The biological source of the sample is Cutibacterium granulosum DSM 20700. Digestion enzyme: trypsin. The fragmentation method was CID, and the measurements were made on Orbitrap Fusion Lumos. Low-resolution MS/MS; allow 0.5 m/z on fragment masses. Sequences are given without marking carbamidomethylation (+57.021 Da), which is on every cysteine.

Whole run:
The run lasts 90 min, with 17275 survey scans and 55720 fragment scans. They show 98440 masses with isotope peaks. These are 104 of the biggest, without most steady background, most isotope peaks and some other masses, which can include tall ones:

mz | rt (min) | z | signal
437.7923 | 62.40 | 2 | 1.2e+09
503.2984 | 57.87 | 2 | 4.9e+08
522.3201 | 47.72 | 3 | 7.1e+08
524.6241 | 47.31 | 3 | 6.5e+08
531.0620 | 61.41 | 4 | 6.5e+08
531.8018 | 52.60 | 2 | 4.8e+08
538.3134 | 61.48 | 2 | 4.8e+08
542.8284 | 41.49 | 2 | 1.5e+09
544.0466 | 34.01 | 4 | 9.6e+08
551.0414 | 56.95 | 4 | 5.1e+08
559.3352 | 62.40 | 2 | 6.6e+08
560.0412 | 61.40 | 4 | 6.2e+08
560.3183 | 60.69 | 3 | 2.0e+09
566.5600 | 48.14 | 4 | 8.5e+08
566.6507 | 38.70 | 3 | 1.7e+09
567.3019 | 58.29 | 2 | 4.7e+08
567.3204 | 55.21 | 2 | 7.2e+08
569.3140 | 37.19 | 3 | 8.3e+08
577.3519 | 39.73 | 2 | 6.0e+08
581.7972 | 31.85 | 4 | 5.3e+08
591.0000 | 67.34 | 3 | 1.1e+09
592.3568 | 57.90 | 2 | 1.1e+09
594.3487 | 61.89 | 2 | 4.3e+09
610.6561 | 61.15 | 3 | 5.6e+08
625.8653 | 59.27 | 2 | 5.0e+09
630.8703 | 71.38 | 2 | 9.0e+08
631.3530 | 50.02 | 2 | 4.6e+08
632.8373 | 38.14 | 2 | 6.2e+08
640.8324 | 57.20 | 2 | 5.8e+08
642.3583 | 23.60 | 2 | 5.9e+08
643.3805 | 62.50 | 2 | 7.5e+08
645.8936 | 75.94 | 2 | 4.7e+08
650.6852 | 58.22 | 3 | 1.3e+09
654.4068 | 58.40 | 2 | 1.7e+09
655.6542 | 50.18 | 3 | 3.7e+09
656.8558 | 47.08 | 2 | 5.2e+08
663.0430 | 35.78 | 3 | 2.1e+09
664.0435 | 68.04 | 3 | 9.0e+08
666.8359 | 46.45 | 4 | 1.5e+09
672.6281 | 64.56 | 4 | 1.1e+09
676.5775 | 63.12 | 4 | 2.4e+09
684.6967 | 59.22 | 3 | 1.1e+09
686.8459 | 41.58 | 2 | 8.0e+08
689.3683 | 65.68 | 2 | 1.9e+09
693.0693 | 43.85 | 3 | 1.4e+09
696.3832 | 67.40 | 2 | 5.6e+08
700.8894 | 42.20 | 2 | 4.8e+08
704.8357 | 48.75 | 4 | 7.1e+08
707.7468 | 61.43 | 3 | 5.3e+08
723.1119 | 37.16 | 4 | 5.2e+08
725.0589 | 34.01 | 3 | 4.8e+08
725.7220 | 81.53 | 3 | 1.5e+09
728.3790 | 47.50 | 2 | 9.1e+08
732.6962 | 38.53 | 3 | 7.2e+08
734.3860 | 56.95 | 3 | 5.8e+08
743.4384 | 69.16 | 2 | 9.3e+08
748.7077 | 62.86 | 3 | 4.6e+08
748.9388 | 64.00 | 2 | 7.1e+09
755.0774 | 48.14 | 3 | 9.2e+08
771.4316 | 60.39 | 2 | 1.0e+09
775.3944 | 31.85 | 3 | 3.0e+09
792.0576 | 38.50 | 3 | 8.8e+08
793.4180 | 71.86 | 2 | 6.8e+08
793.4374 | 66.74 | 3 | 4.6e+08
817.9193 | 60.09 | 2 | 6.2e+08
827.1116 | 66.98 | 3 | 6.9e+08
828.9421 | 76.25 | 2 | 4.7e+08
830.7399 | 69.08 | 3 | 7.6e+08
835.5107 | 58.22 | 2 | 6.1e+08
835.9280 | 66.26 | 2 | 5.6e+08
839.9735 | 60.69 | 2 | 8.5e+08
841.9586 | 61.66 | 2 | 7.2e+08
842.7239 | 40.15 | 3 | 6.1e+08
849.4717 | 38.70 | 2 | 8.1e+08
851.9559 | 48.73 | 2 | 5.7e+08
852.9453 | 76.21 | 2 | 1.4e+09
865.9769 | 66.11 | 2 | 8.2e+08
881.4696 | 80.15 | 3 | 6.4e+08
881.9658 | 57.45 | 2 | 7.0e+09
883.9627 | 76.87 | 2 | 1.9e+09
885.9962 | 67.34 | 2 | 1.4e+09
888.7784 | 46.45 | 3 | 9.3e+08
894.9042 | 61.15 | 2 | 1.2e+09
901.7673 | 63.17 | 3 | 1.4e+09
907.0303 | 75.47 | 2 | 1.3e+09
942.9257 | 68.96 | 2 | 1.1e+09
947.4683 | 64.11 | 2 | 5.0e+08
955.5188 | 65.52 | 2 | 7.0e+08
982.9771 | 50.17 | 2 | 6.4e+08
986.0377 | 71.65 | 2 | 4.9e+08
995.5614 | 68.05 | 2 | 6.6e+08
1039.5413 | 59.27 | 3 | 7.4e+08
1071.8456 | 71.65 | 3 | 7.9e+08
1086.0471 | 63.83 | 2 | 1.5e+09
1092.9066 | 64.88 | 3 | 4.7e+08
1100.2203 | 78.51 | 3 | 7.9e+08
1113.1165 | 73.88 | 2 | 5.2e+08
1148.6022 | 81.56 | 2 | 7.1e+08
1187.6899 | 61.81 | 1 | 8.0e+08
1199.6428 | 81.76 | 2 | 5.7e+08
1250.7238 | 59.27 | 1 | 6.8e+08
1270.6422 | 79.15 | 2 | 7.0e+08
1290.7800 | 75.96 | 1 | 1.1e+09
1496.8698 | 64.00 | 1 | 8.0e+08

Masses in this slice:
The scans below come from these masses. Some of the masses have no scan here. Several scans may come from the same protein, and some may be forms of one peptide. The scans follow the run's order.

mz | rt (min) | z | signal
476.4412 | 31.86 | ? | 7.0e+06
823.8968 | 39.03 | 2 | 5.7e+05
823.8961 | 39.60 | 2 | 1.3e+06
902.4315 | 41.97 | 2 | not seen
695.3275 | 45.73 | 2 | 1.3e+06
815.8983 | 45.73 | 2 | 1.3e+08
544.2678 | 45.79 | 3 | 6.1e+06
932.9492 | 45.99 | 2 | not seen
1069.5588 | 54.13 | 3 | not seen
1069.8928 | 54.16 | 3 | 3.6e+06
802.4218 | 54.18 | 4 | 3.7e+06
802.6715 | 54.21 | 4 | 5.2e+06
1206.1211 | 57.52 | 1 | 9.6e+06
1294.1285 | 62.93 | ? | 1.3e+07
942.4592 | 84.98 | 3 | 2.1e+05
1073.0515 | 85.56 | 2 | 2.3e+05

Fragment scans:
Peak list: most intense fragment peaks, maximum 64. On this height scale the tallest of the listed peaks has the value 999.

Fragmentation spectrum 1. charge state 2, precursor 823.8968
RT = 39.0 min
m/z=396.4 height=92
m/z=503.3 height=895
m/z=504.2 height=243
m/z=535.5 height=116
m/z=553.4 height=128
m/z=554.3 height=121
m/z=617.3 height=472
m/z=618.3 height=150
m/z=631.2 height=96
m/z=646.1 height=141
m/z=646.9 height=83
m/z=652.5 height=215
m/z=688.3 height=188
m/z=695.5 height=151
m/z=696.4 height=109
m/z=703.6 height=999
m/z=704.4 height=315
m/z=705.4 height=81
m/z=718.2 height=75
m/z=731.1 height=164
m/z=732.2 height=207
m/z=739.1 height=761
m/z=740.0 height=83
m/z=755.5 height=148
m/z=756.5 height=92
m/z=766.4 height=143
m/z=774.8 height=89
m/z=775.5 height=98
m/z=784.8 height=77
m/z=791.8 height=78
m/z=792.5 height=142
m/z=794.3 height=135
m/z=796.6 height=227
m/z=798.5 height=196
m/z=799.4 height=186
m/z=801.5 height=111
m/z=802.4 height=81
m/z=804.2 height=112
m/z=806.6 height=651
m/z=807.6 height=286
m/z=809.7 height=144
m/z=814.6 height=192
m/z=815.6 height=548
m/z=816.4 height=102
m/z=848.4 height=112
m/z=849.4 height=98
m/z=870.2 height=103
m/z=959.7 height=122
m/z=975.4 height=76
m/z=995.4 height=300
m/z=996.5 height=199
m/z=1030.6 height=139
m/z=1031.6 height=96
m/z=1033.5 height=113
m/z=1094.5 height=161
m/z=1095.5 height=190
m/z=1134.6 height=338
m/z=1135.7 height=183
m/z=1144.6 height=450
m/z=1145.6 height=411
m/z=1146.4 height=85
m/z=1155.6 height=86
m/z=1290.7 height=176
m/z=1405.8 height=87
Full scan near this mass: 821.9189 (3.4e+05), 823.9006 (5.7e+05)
Ion assignments: y4+ (503.3), y4+ iso1 (504.2), b6+ (553.4), y5+ (617.3), y5+ iso1 (618.3), b7+ (652.5), y6+ (688.3), y12++ (703.6), y13++ (739.1), y7+ (848.4), y8+ (995.4), y8+ iso1 (996.5), b10+ (1030.6), b10+ iso1 (1031.6), y9+ (1094.5), b11+ (1144.6), b11+ iso1 (1145.6), y12+ (1405.8)
Peptide candidates: {"AVAPTLVM(+15.99)CANPACR": "99%"}
Source protein: Large ribosomal subunit protein bL32 (rpmF, U1F7Q2)

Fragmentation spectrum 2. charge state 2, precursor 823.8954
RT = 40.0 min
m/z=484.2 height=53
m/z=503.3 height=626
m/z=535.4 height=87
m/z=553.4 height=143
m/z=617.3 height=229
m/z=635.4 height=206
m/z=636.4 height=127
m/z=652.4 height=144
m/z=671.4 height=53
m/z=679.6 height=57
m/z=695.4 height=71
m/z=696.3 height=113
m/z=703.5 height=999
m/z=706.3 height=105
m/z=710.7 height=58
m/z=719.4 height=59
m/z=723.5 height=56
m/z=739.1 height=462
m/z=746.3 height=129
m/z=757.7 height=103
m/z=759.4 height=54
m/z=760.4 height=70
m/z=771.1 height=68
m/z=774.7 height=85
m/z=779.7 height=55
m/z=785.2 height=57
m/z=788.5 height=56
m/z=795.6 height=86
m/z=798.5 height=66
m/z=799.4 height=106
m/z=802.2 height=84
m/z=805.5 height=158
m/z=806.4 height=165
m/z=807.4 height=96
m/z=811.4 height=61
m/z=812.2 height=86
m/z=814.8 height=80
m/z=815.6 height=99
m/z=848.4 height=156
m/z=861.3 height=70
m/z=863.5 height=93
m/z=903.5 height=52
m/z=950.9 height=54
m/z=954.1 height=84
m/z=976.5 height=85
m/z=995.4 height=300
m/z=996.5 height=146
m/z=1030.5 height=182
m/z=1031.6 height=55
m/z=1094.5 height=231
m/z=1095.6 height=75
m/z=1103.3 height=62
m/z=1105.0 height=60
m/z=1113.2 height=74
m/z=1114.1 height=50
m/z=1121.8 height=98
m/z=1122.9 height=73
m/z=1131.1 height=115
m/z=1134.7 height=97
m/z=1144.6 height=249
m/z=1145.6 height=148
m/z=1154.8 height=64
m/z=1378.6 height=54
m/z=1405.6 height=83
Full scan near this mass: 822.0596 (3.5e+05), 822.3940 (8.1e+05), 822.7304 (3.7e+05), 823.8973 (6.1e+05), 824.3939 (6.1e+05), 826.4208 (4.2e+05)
Same precursor as scan 1. Shared peaks include that scan's y4+, y5+, y7+, y8+, y9+, y12+, y12++ and y13++.
Ion assignments: y4+ (503.3), b6-H2O+ (535.4), b6+ (553.4), y5+ (617.3), b7+ (652.4), y6-NH3+ (671.4), y12++ (703.5), y13++ (739.1), y14++ (788.5), b8+ (799.4), p-H2O++ (814.8), y7+ (848.4), y8+ (995.4), y8+ iso1 (996.5), b10+ (1030.5), b10+ iso1 (1031.6), y9+ (1094.5), y9+ iso1 (1095.6), b11+ (1144.6), b11+ iso1 (1145.6), y12+ (1405.6)
Peptide candidates: {"AVAPTLVM(+15.99)CANPACR": "99%"}
Source protein: Large ribosomal subunit protein bL32 (rpmF, U1F7Q2)

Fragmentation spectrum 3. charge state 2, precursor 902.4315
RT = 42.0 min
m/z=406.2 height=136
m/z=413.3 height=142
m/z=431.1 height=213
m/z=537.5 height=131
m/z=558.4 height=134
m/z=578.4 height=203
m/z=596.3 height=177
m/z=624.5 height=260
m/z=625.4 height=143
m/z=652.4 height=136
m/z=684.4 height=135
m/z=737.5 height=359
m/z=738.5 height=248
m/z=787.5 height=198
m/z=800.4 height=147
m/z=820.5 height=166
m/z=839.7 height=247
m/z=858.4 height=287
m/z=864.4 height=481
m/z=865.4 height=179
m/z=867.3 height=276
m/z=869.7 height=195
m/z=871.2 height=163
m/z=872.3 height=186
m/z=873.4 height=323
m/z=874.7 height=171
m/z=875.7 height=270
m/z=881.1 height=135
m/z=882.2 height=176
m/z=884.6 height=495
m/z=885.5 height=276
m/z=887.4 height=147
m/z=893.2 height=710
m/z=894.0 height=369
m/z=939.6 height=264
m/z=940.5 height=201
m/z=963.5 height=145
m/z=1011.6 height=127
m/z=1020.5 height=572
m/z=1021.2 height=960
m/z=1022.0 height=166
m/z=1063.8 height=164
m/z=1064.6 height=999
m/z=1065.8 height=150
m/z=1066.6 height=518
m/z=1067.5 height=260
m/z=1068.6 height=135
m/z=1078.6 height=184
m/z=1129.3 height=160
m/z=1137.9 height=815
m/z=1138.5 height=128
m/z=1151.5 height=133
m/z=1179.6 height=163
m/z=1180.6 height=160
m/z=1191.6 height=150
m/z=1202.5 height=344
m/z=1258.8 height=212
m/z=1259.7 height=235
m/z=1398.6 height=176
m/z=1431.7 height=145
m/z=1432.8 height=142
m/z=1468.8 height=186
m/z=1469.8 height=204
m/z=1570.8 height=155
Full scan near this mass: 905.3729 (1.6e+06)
Ion assignments: y4+ (406.2), y5+ (537.5), y6+ (624.5), b6+ (652.4), y7+ (737.5), b8+ (864.4), b8+ iso1 (865.4), p-H2O++ (893.2), y9+ (939.6), y9+ iso1 (940.5), b10+ (1066.6), b10+ iso1 (1067.5), y11+ (1151.5), b11+ (1179.6), b14+ (1468.8), b14+ iso1 (1469.8)
Peptide candidates: {"FGFGSRPDSDISMATSK selected as M+1": "80%", "other": "20%"}
Source protein: Cell division protein FtsI (H641_03972, U1GG02), if the peptide is right

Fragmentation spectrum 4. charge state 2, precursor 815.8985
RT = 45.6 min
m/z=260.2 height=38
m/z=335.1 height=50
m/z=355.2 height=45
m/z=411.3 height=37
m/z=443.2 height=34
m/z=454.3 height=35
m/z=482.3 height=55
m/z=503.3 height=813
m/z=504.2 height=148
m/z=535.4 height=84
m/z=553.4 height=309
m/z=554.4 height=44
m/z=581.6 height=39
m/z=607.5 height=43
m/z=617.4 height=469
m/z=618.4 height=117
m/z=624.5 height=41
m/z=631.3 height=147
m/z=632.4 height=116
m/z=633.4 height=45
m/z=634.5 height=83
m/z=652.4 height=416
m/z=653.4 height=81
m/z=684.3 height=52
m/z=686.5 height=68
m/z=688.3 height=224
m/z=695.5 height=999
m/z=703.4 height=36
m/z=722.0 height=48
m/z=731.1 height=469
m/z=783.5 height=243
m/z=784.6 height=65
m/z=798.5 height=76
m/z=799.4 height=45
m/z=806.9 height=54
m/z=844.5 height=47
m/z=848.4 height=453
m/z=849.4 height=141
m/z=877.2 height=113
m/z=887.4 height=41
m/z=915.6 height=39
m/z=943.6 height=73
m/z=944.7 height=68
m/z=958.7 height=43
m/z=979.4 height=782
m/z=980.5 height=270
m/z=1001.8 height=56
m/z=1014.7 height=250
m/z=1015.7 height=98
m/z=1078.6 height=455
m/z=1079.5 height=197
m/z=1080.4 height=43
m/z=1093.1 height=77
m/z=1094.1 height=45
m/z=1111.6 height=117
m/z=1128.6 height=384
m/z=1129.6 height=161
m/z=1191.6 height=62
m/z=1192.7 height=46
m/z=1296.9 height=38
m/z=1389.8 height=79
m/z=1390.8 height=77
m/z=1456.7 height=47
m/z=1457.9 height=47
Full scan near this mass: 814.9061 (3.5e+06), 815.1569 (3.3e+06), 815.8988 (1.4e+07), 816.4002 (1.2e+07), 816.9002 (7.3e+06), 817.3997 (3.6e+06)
Relative to scan 2, this peptide measures about 15.99 Da lighter. Recurring here: that scan's b6+, b7+, y4+, y5+ and y7+. Shifted by that mass: that scan's b8+ to 783.5, b10+ to 1014.7, b11+ to 1128.6, y8+ to 979.4, y9+ to 1078.6.
Ion assignments: y2+ (335.1), y4+ (503.3), y4+ iso1 (504.2), b6-H2O+ (535.4), b6+ (553.4), b6+ iso1 (554.4), y5+ (617.4), y5+ iso1 (618.4), a7+ (624.5), b7-H2O+ (634.5), b7+ (652.4), b7+ iso1 (653.4), y6+ (688.3), y12++ (695.5), y13++ (731.1), b8+ (783.5), b8+ iso1 (784.6), p-H2O++ (806.9), y7+ (848.4), y7+ iso1 (849.4), a9+ (915.6), b9+ (943.6), y8+ (979.4), y8+ iso1 (980.5), b10+ (1014.7), b10+ iso1 (1015.7), y9+ (1078.6), y9+ iso1 (1079.5), b11-NH3+ (1111.6), b11+ (1128.6), b11+ iso1 (1129.6), y10+ (1191.6), y10+ iso1 (1192.7), y12+ (1389.8), y12+ iso1 (1390.8), b14+ (1456.7), b14+ iso1 (1457.9)
Peptide candidates: {"AVAPTLVMCANPACR": "99%"}
Source protein: Large ribosomal subunit protein bL32 (rpmF, U1F7Q2)

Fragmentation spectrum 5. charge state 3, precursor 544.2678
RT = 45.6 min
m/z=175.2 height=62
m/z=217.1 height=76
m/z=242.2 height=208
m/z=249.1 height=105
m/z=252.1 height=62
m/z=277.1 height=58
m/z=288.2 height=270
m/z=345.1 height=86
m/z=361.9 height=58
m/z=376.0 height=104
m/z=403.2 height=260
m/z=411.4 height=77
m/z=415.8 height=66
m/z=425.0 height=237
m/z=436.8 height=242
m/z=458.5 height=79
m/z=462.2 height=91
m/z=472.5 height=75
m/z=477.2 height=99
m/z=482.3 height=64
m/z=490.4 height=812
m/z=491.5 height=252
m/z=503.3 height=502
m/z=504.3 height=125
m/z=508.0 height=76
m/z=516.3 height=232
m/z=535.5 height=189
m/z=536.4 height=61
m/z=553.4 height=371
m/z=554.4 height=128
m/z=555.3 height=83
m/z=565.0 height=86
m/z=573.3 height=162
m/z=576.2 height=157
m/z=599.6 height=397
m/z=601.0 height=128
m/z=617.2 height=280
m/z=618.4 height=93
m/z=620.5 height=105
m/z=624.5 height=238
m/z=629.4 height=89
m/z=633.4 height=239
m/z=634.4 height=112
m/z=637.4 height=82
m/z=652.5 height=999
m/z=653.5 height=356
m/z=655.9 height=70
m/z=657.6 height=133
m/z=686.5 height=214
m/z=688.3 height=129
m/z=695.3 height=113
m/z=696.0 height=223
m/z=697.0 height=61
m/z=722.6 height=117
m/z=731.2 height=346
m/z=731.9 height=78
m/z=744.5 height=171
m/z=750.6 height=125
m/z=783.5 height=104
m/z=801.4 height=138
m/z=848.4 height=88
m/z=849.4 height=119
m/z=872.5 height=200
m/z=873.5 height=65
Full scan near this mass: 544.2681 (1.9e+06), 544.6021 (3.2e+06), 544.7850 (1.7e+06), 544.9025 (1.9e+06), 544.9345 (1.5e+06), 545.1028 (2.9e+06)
Same neutral mass as scan 4, at another charge and at about the same time. The peaks in common include scan 4's b7+, b8+, y4+, y5+, y6+, y7+, y12++ and y13++.
Ion assignments: y1+ (175.2), b3+ (242.2), y4++ (252.1), y7-H2O++ (415.8), y7++ (425.0), b9++ (472.5), y8++ (490.4), y4+ (503.3), y4+ iso1 (504.3), b10++ (508.0), b6+ (553.4), b6+ iso1 (554.4), b11++ (565.0), y5+ (617.2), b7+ (652.5), b7+ iso1 (653.5), y6+ (688.3), y12++ (695.3), y13++ (731.2), b8+ (783.5), y7+ (848.4)
Peptide candidates: {"AVAPTLVMCANPACR": "99%"}
Source protein: Large ribosomal subunit protein bL32 (rpmF, U1F7Q2)

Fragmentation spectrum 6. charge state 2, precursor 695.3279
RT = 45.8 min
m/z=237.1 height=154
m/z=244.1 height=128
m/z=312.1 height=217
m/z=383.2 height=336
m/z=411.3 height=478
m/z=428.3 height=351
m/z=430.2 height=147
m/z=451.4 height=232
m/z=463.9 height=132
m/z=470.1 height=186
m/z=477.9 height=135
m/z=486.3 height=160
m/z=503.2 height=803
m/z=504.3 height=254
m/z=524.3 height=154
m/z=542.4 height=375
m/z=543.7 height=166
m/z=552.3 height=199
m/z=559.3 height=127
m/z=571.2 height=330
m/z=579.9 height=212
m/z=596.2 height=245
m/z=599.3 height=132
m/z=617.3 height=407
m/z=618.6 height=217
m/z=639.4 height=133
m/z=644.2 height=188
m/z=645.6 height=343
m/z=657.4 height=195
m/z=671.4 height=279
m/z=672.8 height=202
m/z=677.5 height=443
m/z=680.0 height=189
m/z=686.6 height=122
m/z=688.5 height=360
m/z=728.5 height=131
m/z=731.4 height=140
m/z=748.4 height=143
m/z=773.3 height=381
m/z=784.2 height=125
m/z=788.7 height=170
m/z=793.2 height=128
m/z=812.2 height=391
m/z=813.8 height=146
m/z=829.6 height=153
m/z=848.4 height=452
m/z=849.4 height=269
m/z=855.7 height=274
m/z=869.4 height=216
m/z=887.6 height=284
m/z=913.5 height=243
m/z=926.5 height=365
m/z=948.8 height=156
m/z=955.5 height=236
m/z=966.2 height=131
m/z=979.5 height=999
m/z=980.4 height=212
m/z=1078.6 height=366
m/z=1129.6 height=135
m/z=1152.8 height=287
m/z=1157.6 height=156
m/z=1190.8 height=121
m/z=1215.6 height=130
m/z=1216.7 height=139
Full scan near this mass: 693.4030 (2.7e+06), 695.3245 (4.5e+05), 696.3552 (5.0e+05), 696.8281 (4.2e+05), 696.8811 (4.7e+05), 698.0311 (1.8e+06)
Against scan 5, this peptide measures about 241.14 Da lighter. Shared peaks include scan 5's y4+, y5+, y6+ and y7+. Shifted by that mass: scan 5's b6+ to 312.1 (b3+ here), b7+ to 411.3 (b4+ here), b8+ to 542.4 (b5+ here).
Ion assignments: b3+ (312.1), b4+ (411.3), y4-NH3+ (486.3), y4+ (503.2), y4+ iso1 (504.3), b5-H2O+ (524.3), b5+ (542.4), y5-H2O+ (599.3), y5+ (617.3), y6-NH3+ (671.4), p-H2O++ (686.6), y6+ (688.5), b7+ (773.3), y7+ (848.4), y7+ iso1 (849.4), b8-H2O+ (869.4), b8+ (887.6), y8+ (979.5), y8+ iso1 (980.4), y9+ (1078.6), b11+ (1215.6)
Peptide candidates: {"PTLVMCANPACR": "99%"}
Source protein: Large ribosomal subunit protein bL32 (rpmF, U1F7Q2)

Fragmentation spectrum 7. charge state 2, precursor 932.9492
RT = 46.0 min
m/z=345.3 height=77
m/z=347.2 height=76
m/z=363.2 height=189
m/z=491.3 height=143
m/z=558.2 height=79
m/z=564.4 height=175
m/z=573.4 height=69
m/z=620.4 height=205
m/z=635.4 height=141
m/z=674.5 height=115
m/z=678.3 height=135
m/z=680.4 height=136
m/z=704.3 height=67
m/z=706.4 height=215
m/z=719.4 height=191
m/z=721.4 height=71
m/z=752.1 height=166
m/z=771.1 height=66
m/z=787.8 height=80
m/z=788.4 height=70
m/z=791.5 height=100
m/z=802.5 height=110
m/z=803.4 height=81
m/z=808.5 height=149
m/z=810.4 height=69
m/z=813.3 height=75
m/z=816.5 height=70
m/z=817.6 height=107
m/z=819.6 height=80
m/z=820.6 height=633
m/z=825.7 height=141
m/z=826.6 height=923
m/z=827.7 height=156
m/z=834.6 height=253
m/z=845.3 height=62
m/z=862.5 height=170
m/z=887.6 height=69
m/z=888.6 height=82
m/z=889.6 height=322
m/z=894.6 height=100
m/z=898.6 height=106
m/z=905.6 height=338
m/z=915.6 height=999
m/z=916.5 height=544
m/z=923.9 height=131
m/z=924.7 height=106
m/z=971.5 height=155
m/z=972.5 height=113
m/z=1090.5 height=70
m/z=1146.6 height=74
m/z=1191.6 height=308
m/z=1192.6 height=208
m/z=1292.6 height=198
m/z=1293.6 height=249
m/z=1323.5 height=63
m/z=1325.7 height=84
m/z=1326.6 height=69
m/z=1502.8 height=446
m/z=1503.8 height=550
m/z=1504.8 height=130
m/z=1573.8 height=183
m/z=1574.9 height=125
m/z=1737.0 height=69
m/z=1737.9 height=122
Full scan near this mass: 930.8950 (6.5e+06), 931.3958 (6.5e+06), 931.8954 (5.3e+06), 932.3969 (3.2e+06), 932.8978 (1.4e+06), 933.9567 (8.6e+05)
Ion assignments: b3-H2O+ (345.3), b3+ (363.2), y4+ (558.2), b5+ (573.4), b6+ (674.5), y5-NH3+ (704.3), y5+ (721.4), y12++ (752.1), y13++ (787.8), y6-NH3+ (791.5), y6+ (808.5), b13++ (817.6), b8+ (894.6), p-H2O++ (923.9), y7+ (971.5), y7+ iso1 (972.5), y9+ (1191.6), y9+ iso1 (1192.6), y10+ (1292.6), y12+ (1502.8), y13+ (1573.8), y13+ iso1 (1574.9), y14+ (1737.0)
Peptide candidates: {"KYAPITGYYSYYYGR": "99%"}
Source protein: Cell division protein FtsI (H641_03972, U1GG02)

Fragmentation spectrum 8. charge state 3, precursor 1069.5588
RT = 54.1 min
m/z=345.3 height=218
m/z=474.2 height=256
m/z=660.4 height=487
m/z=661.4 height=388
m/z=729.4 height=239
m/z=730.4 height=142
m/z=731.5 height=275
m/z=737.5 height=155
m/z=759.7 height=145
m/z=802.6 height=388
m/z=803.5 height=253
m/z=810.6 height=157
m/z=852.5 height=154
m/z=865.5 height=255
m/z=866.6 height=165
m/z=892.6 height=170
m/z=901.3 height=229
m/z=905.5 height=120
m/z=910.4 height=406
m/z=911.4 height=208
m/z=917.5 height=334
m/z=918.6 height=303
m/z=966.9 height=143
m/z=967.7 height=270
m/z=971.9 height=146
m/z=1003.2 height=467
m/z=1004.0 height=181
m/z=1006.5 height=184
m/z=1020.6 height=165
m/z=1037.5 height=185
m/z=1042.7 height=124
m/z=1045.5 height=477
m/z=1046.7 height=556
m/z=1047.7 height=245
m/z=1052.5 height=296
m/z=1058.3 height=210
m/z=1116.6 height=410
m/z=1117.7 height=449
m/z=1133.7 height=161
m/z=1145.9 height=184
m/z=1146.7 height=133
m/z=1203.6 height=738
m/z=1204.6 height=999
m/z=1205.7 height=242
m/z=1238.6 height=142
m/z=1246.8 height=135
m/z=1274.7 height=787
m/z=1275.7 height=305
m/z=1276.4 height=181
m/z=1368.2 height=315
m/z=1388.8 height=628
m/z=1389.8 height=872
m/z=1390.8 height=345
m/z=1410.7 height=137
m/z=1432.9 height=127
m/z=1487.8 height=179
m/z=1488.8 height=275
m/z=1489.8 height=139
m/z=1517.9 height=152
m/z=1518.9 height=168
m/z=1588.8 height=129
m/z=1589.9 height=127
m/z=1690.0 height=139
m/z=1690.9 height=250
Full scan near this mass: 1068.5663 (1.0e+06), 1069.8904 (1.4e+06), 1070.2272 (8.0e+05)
Ion assignments: y3+ (345.3), y4+ (474.2), y5+ (660.4), y6+ (731.5), b8+ (737.5), b16++ (759.7), y7+ (802.6), y7+ iso1 (803.5), b9+ (865.5), b9+ iso1 (866.6), b19++ (910.4), y8+ (917.5), b20++ (966.9), y9+ (1045.5), y10+ (1116.6), b24++ (1145.9), y11+ (1203.6), b13+ (1204.6), b13+ iso1 (1205.7), b26++ (1238.6), y12+ (1274.7), y12+ iso1 (1275.7), y13+ (1388.8), y14+ (1487.8), b16+ (1517.9), b16+ iso1 (1518.9), y15+ (1588.8), y15+ iso1 (1589.9), y16+ (1690.0)
Peptide candidates: {"LTGTLGGHKPQGGSLLTTVNASAQDAAWEGLR": "99%"}
Source protein: Cell division protein FtsI (H641_03972, U1GG02)

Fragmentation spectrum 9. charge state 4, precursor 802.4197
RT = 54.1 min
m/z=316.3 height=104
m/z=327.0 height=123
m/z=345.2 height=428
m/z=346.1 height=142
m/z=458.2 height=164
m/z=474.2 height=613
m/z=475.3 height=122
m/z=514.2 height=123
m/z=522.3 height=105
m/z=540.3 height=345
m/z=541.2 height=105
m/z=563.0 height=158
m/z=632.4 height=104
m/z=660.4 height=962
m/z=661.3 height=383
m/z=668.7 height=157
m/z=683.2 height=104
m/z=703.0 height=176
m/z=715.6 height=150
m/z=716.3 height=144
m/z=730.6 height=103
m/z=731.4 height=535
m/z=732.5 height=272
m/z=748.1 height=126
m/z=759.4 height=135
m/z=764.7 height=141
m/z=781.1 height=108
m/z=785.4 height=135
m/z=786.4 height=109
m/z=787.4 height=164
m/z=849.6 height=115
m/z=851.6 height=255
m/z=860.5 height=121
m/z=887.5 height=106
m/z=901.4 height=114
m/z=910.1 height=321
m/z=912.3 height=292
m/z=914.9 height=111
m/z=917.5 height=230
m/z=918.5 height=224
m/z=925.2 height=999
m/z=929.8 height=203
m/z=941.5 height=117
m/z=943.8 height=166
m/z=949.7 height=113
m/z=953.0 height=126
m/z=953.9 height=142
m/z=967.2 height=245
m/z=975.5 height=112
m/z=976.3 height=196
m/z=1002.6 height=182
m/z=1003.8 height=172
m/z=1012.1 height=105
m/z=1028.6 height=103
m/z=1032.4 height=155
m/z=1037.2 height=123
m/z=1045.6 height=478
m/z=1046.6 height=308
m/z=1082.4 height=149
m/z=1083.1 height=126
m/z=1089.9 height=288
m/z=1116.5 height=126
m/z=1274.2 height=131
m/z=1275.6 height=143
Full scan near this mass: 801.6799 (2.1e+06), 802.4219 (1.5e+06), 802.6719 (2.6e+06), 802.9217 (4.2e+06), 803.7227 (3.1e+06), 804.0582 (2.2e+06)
The same neutral mass as scan 8, in a different charge state and at about the same time. The peaks in common include that scan's b20++, y3+, y4+, y5+, y6+, y8+, y9+ and y10+.
Ion assignments: y3+ (345.2), y4+ (474.2), y4+ iso1 (475.3), b17+++ (540.3), y5+ (660.4), y5+ iso1 (661.3), b15++ (703.0), y6+ (731.4), y6+ iso1 (732.5), b16++ (759.4), b18-H2O++ (851.6), b18++ (860.5), b19++ (910.1), y8+ (917.5), b20++ (967.2), b22-H2O++ (1037.2), y9+ (1045.6), y9+ iso1 (1046.6), y10+ (1116.5), b27++ (1274.2)
Peptide candidates: {"LTGTLGGHKPQGGSLLTTVNASAQDAAWEGLR": "90%"}
Source protein: Cell division protein FtsI (H641_03972, U1GG02)

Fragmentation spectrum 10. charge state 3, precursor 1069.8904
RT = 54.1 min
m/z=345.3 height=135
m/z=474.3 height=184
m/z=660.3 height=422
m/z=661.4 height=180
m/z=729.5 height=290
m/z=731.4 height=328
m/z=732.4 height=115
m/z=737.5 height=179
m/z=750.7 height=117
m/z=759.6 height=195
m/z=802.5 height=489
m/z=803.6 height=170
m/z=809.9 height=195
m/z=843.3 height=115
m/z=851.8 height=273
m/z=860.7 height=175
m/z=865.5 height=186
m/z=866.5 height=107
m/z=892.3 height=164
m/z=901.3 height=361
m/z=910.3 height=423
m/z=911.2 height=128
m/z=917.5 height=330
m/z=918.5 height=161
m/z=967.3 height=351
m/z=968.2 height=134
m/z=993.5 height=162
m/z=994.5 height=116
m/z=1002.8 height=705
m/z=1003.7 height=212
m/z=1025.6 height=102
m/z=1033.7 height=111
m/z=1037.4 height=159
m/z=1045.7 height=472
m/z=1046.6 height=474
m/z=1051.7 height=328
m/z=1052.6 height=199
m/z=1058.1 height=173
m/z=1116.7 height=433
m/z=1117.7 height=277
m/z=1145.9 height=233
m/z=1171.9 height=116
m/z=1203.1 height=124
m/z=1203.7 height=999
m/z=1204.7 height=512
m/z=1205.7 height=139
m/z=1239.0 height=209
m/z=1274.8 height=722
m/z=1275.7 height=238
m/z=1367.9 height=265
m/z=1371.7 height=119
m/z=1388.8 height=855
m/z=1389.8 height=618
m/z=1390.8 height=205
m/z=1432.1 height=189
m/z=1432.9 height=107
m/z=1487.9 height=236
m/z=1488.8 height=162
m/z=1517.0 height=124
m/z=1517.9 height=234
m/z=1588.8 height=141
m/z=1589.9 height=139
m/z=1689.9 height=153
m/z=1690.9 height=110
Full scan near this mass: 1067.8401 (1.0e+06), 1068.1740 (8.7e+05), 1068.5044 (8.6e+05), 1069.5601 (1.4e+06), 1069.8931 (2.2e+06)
Ion assignments: y3+ (345.3), y4+ (474.3), y5+ (660.3), y5+ iso1 (661.4), y6+ (731.4), y6+ iso1 (732.4), b8+ (737.5), b16-H2O++ (750.7), b16++ (759.6), y7+ (802.5), y7+ iso1 (803.6), b18-H2O++ (851.8), b18++ (860.7), b9+ (865.5), b9+ iso1 (866.5), b19-H2O++ (901.3), b19++ (910.3), y8+ (917.5), y8+ iso1 (918.5), b20++ (967.3), b21++ or y19++ (1002.8), b22-H2O++ (1037.4), y9+ (1046.6), y10+ (1117.7), b25++ (1203.7), b27++ (1274.8), y12+ (1275.7), b28++ (1367.9), y13-H2O+ (1371.7), y13+ (1389.8), y13+ iso1 (1390.8), y14+ (1488.8), b16+ (1517.9), y15+ (1589.9)
Peptide candidates: {"LTGTLGGHKPQGGSLLTTVNASAQ(+0.98)DAAWEGLR": "35%", "LTGTLGGHKPQGGSLLTTVNASAQDAAWEGLR selected as M+1": "25%", "LTGTLGGHKPQGGSLLTTVN(+0.98)ASAQDAAWEGLR": "20%", "other": "20%"}
Source protein: Cell division protein FtsI (H641_03972, U1GG02)

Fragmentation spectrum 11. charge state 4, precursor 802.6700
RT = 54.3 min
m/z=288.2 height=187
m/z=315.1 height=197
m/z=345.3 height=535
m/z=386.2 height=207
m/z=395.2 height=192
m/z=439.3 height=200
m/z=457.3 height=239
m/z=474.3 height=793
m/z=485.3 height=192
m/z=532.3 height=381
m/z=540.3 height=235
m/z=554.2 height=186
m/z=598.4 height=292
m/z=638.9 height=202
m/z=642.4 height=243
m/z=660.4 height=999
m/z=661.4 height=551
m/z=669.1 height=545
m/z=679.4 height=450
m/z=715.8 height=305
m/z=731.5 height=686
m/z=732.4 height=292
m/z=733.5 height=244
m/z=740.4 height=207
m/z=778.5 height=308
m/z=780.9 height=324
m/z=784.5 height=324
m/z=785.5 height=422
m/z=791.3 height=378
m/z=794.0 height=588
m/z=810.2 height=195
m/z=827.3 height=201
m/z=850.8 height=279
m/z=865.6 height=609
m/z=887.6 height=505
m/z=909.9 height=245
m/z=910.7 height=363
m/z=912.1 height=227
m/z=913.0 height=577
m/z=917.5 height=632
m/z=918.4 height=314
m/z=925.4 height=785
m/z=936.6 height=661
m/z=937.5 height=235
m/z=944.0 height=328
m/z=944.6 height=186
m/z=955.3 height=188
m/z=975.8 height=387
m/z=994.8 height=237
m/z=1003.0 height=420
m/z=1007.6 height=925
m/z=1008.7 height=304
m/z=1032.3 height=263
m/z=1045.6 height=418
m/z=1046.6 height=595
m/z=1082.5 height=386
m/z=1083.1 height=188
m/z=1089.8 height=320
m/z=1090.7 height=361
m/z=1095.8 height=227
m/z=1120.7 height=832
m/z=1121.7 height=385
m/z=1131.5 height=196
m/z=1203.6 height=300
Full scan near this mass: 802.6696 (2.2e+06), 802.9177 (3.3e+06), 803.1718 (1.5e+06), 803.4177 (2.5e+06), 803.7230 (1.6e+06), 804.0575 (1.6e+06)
Ion assignments: y2+ (288.2), y3+ (345.3), y4-NH3+ (457.3), y4+ (474.3), y5-H2O+ (642.4), y5+ (660.4), y5+ iso1 (661.4), y6+ (731.5), y6+ iso1 (732.4), b17++ (810.2), b9+ (865.6), b19++ (909.9), y8+ (917.5), y8+ iso1 (918.4), b10-H2O+ (944.6), b29+++ (955.3), y31+++ (1032.3), y9+ (1045.6), b22++ (1046.6), b23++ (1082.5), b11+ (1090.7), y11+ (1203.6)
Peptide candidates: {"LTGTLGGHKPQGGSLLTTVN(+0.98)ASAQDAAWEGLR": "40%", "LTGTLGGHKPQ(+0.98)GGSLLTTVNASAQDAAWEGLR": "25%", "LTGTLGGHKPQGGSLLTTVNASAQDAAWEGLR selected as M+1": "15%", "other": "20%"}
Source protein: Cell division protein FtsI (H641_03972, U1GG02), if the peptide is right

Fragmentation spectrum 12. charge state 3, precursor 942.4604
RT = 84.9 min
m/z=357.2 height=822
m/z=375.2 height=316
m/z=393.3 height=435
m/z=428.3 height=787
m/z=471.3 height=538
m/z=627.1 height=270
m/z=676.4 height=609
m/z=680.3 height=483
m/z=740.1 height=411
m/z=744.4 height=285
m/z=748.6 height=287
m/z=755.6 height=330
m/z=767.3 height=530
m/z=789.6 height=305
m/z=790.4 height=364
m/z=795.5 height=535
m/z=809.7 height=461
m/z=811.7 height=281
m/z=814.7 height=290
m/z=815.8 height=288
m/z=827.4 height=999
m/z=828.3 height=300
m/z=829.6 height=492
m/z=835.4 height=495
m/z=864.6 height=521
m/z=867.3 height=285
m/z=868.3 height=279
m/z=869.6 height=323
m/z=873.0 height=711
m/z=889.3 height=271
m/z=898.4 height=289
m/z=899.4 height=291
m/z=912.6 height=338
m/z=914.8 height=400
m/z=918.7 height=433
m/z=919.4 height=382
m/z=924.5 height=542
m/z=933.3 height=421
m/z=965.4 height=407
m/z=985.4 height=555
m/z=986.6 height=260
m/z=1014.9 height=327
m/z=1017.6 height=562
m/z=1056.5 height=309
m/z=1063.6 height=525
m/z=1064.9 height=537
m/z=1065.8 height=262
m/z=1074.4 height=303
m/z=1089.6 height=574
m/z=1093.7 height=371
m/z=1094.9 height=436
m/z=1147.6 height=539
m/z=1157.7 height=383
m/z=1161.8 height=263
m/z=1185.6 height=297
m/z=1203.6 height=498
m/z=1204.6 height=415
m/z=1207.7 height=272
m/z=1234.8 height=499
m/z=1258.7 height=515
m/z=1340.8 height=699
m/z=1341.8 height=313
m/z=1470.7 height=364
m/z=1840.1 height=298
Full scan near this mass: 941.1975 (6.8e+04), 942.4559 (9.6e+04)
Ion assignments: none
Peptide candidates: unassigned

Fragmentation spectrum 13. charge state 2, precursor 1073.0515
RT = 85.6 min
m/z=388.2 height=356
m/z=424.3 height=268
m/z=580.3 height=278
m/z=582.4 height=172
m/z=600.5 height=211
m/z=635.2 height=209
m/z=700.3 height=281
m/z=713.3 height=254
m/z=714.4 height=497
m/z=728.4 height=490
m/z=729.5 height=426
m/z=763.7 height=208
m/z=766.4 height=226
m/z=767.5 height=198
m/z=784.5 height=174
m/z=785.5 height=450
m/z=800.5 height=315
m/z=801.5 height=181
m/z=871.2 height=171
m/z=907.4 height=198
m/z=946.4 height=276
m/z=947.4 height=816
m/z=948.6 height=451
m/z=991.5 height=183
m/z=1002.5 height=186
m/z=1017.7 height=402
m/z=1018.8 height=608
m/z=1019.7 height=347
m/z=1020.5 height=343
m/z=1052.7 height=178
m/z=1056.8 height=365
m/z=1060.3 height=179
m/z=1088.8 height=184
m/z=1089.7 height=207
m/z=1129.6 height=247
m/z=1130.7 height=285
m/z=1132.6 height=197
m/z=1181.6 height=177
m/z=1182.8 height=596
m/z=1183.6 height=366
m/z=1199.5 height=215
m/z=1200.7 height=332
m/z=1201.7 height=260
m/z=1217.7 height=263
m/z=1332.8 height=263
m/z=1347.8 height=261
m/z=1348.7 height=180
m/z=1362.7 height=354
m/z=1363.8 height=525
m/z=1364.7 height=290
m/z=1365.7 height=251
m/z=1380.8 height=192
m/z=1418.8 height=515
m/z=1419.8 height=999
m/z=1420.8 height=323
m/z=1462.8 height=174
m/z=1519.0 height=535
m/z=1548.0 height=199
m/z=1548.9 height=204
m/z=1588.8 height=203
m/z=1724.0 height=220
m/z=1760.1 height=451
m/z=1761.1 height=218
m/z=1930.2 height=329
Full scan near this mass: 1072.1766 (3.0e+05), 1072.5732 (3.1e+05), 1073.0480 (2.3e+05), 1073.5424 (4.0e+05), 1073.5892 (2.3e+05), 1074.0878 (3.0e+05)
Ion assignments: none
Peptide candidates: unidentified

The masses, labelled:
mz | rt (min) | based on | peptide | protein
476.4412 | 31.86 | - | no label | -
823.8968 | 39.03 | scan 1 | AVAPTLVM(+15.99)CANPACR | rpmF
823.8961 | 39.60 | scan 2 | AVAPTLVM(+15.99)CANPACR | rpmF
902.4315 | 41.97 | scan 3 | FGFGSRPDSDISMATSK selected as M+1 (uncertain) | Cell division protein FtsI (U1GG02), if the peptide is right
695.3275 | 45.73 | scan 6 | PTLVMCANPACR | rpmF
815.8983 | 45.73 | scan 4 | AVAPTLVMCANPACR | rpmF
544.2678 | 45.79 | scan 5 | AVAPTLVMCANPACR | rpmF
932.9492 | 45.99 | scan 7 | KYAPITGYYSYYYGR | Cell division protein FtsI (U1GG02)
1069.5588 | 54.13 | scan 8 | LTGTLGGHKPQGGSLLTTVNASAQDAAWEGLR | Cell division protein FtsI (U1GG02)
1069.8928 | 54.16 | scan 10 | LTGTLGGHKPQGGSLLTTVNASAQ(+0.98)DAAWEGLR (modification uncertain) | Cell division protein FtsI (U1GG02)
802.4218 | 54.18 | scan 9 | LTGTLGGHKPQGGSLLTTVNASAQDAAWEGLR | Cell division protein FtsI (U1GG02)
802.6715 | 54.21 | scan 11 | LTGTLGGHKPQGGSLLTTVN(+0.98)ASAQDAAWEGLR (only a guess) | Cell division protein FtsI (U1GG02), if the peptide is right
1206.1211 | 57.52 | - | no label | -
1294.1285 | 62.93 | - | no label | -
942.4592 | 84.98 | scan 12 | no label | -
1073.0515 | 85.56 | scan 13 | no label | -

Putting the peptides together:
- Scans 1, 2, 4, 5 and 6: 2 peptides of Large ribosomal subunit protein bL32 (rpmF, U1F7Q2). These scans cover residues 22-36 of its 63 residues.
- Scans 7, 8, 9 and 10: 2 peptides of Cell division protein FtsI (H641_03972, U1GG02). These scans cover residues 83-97 and 120-151 of its 475 residues. Scans 3 and 11 may belong here too.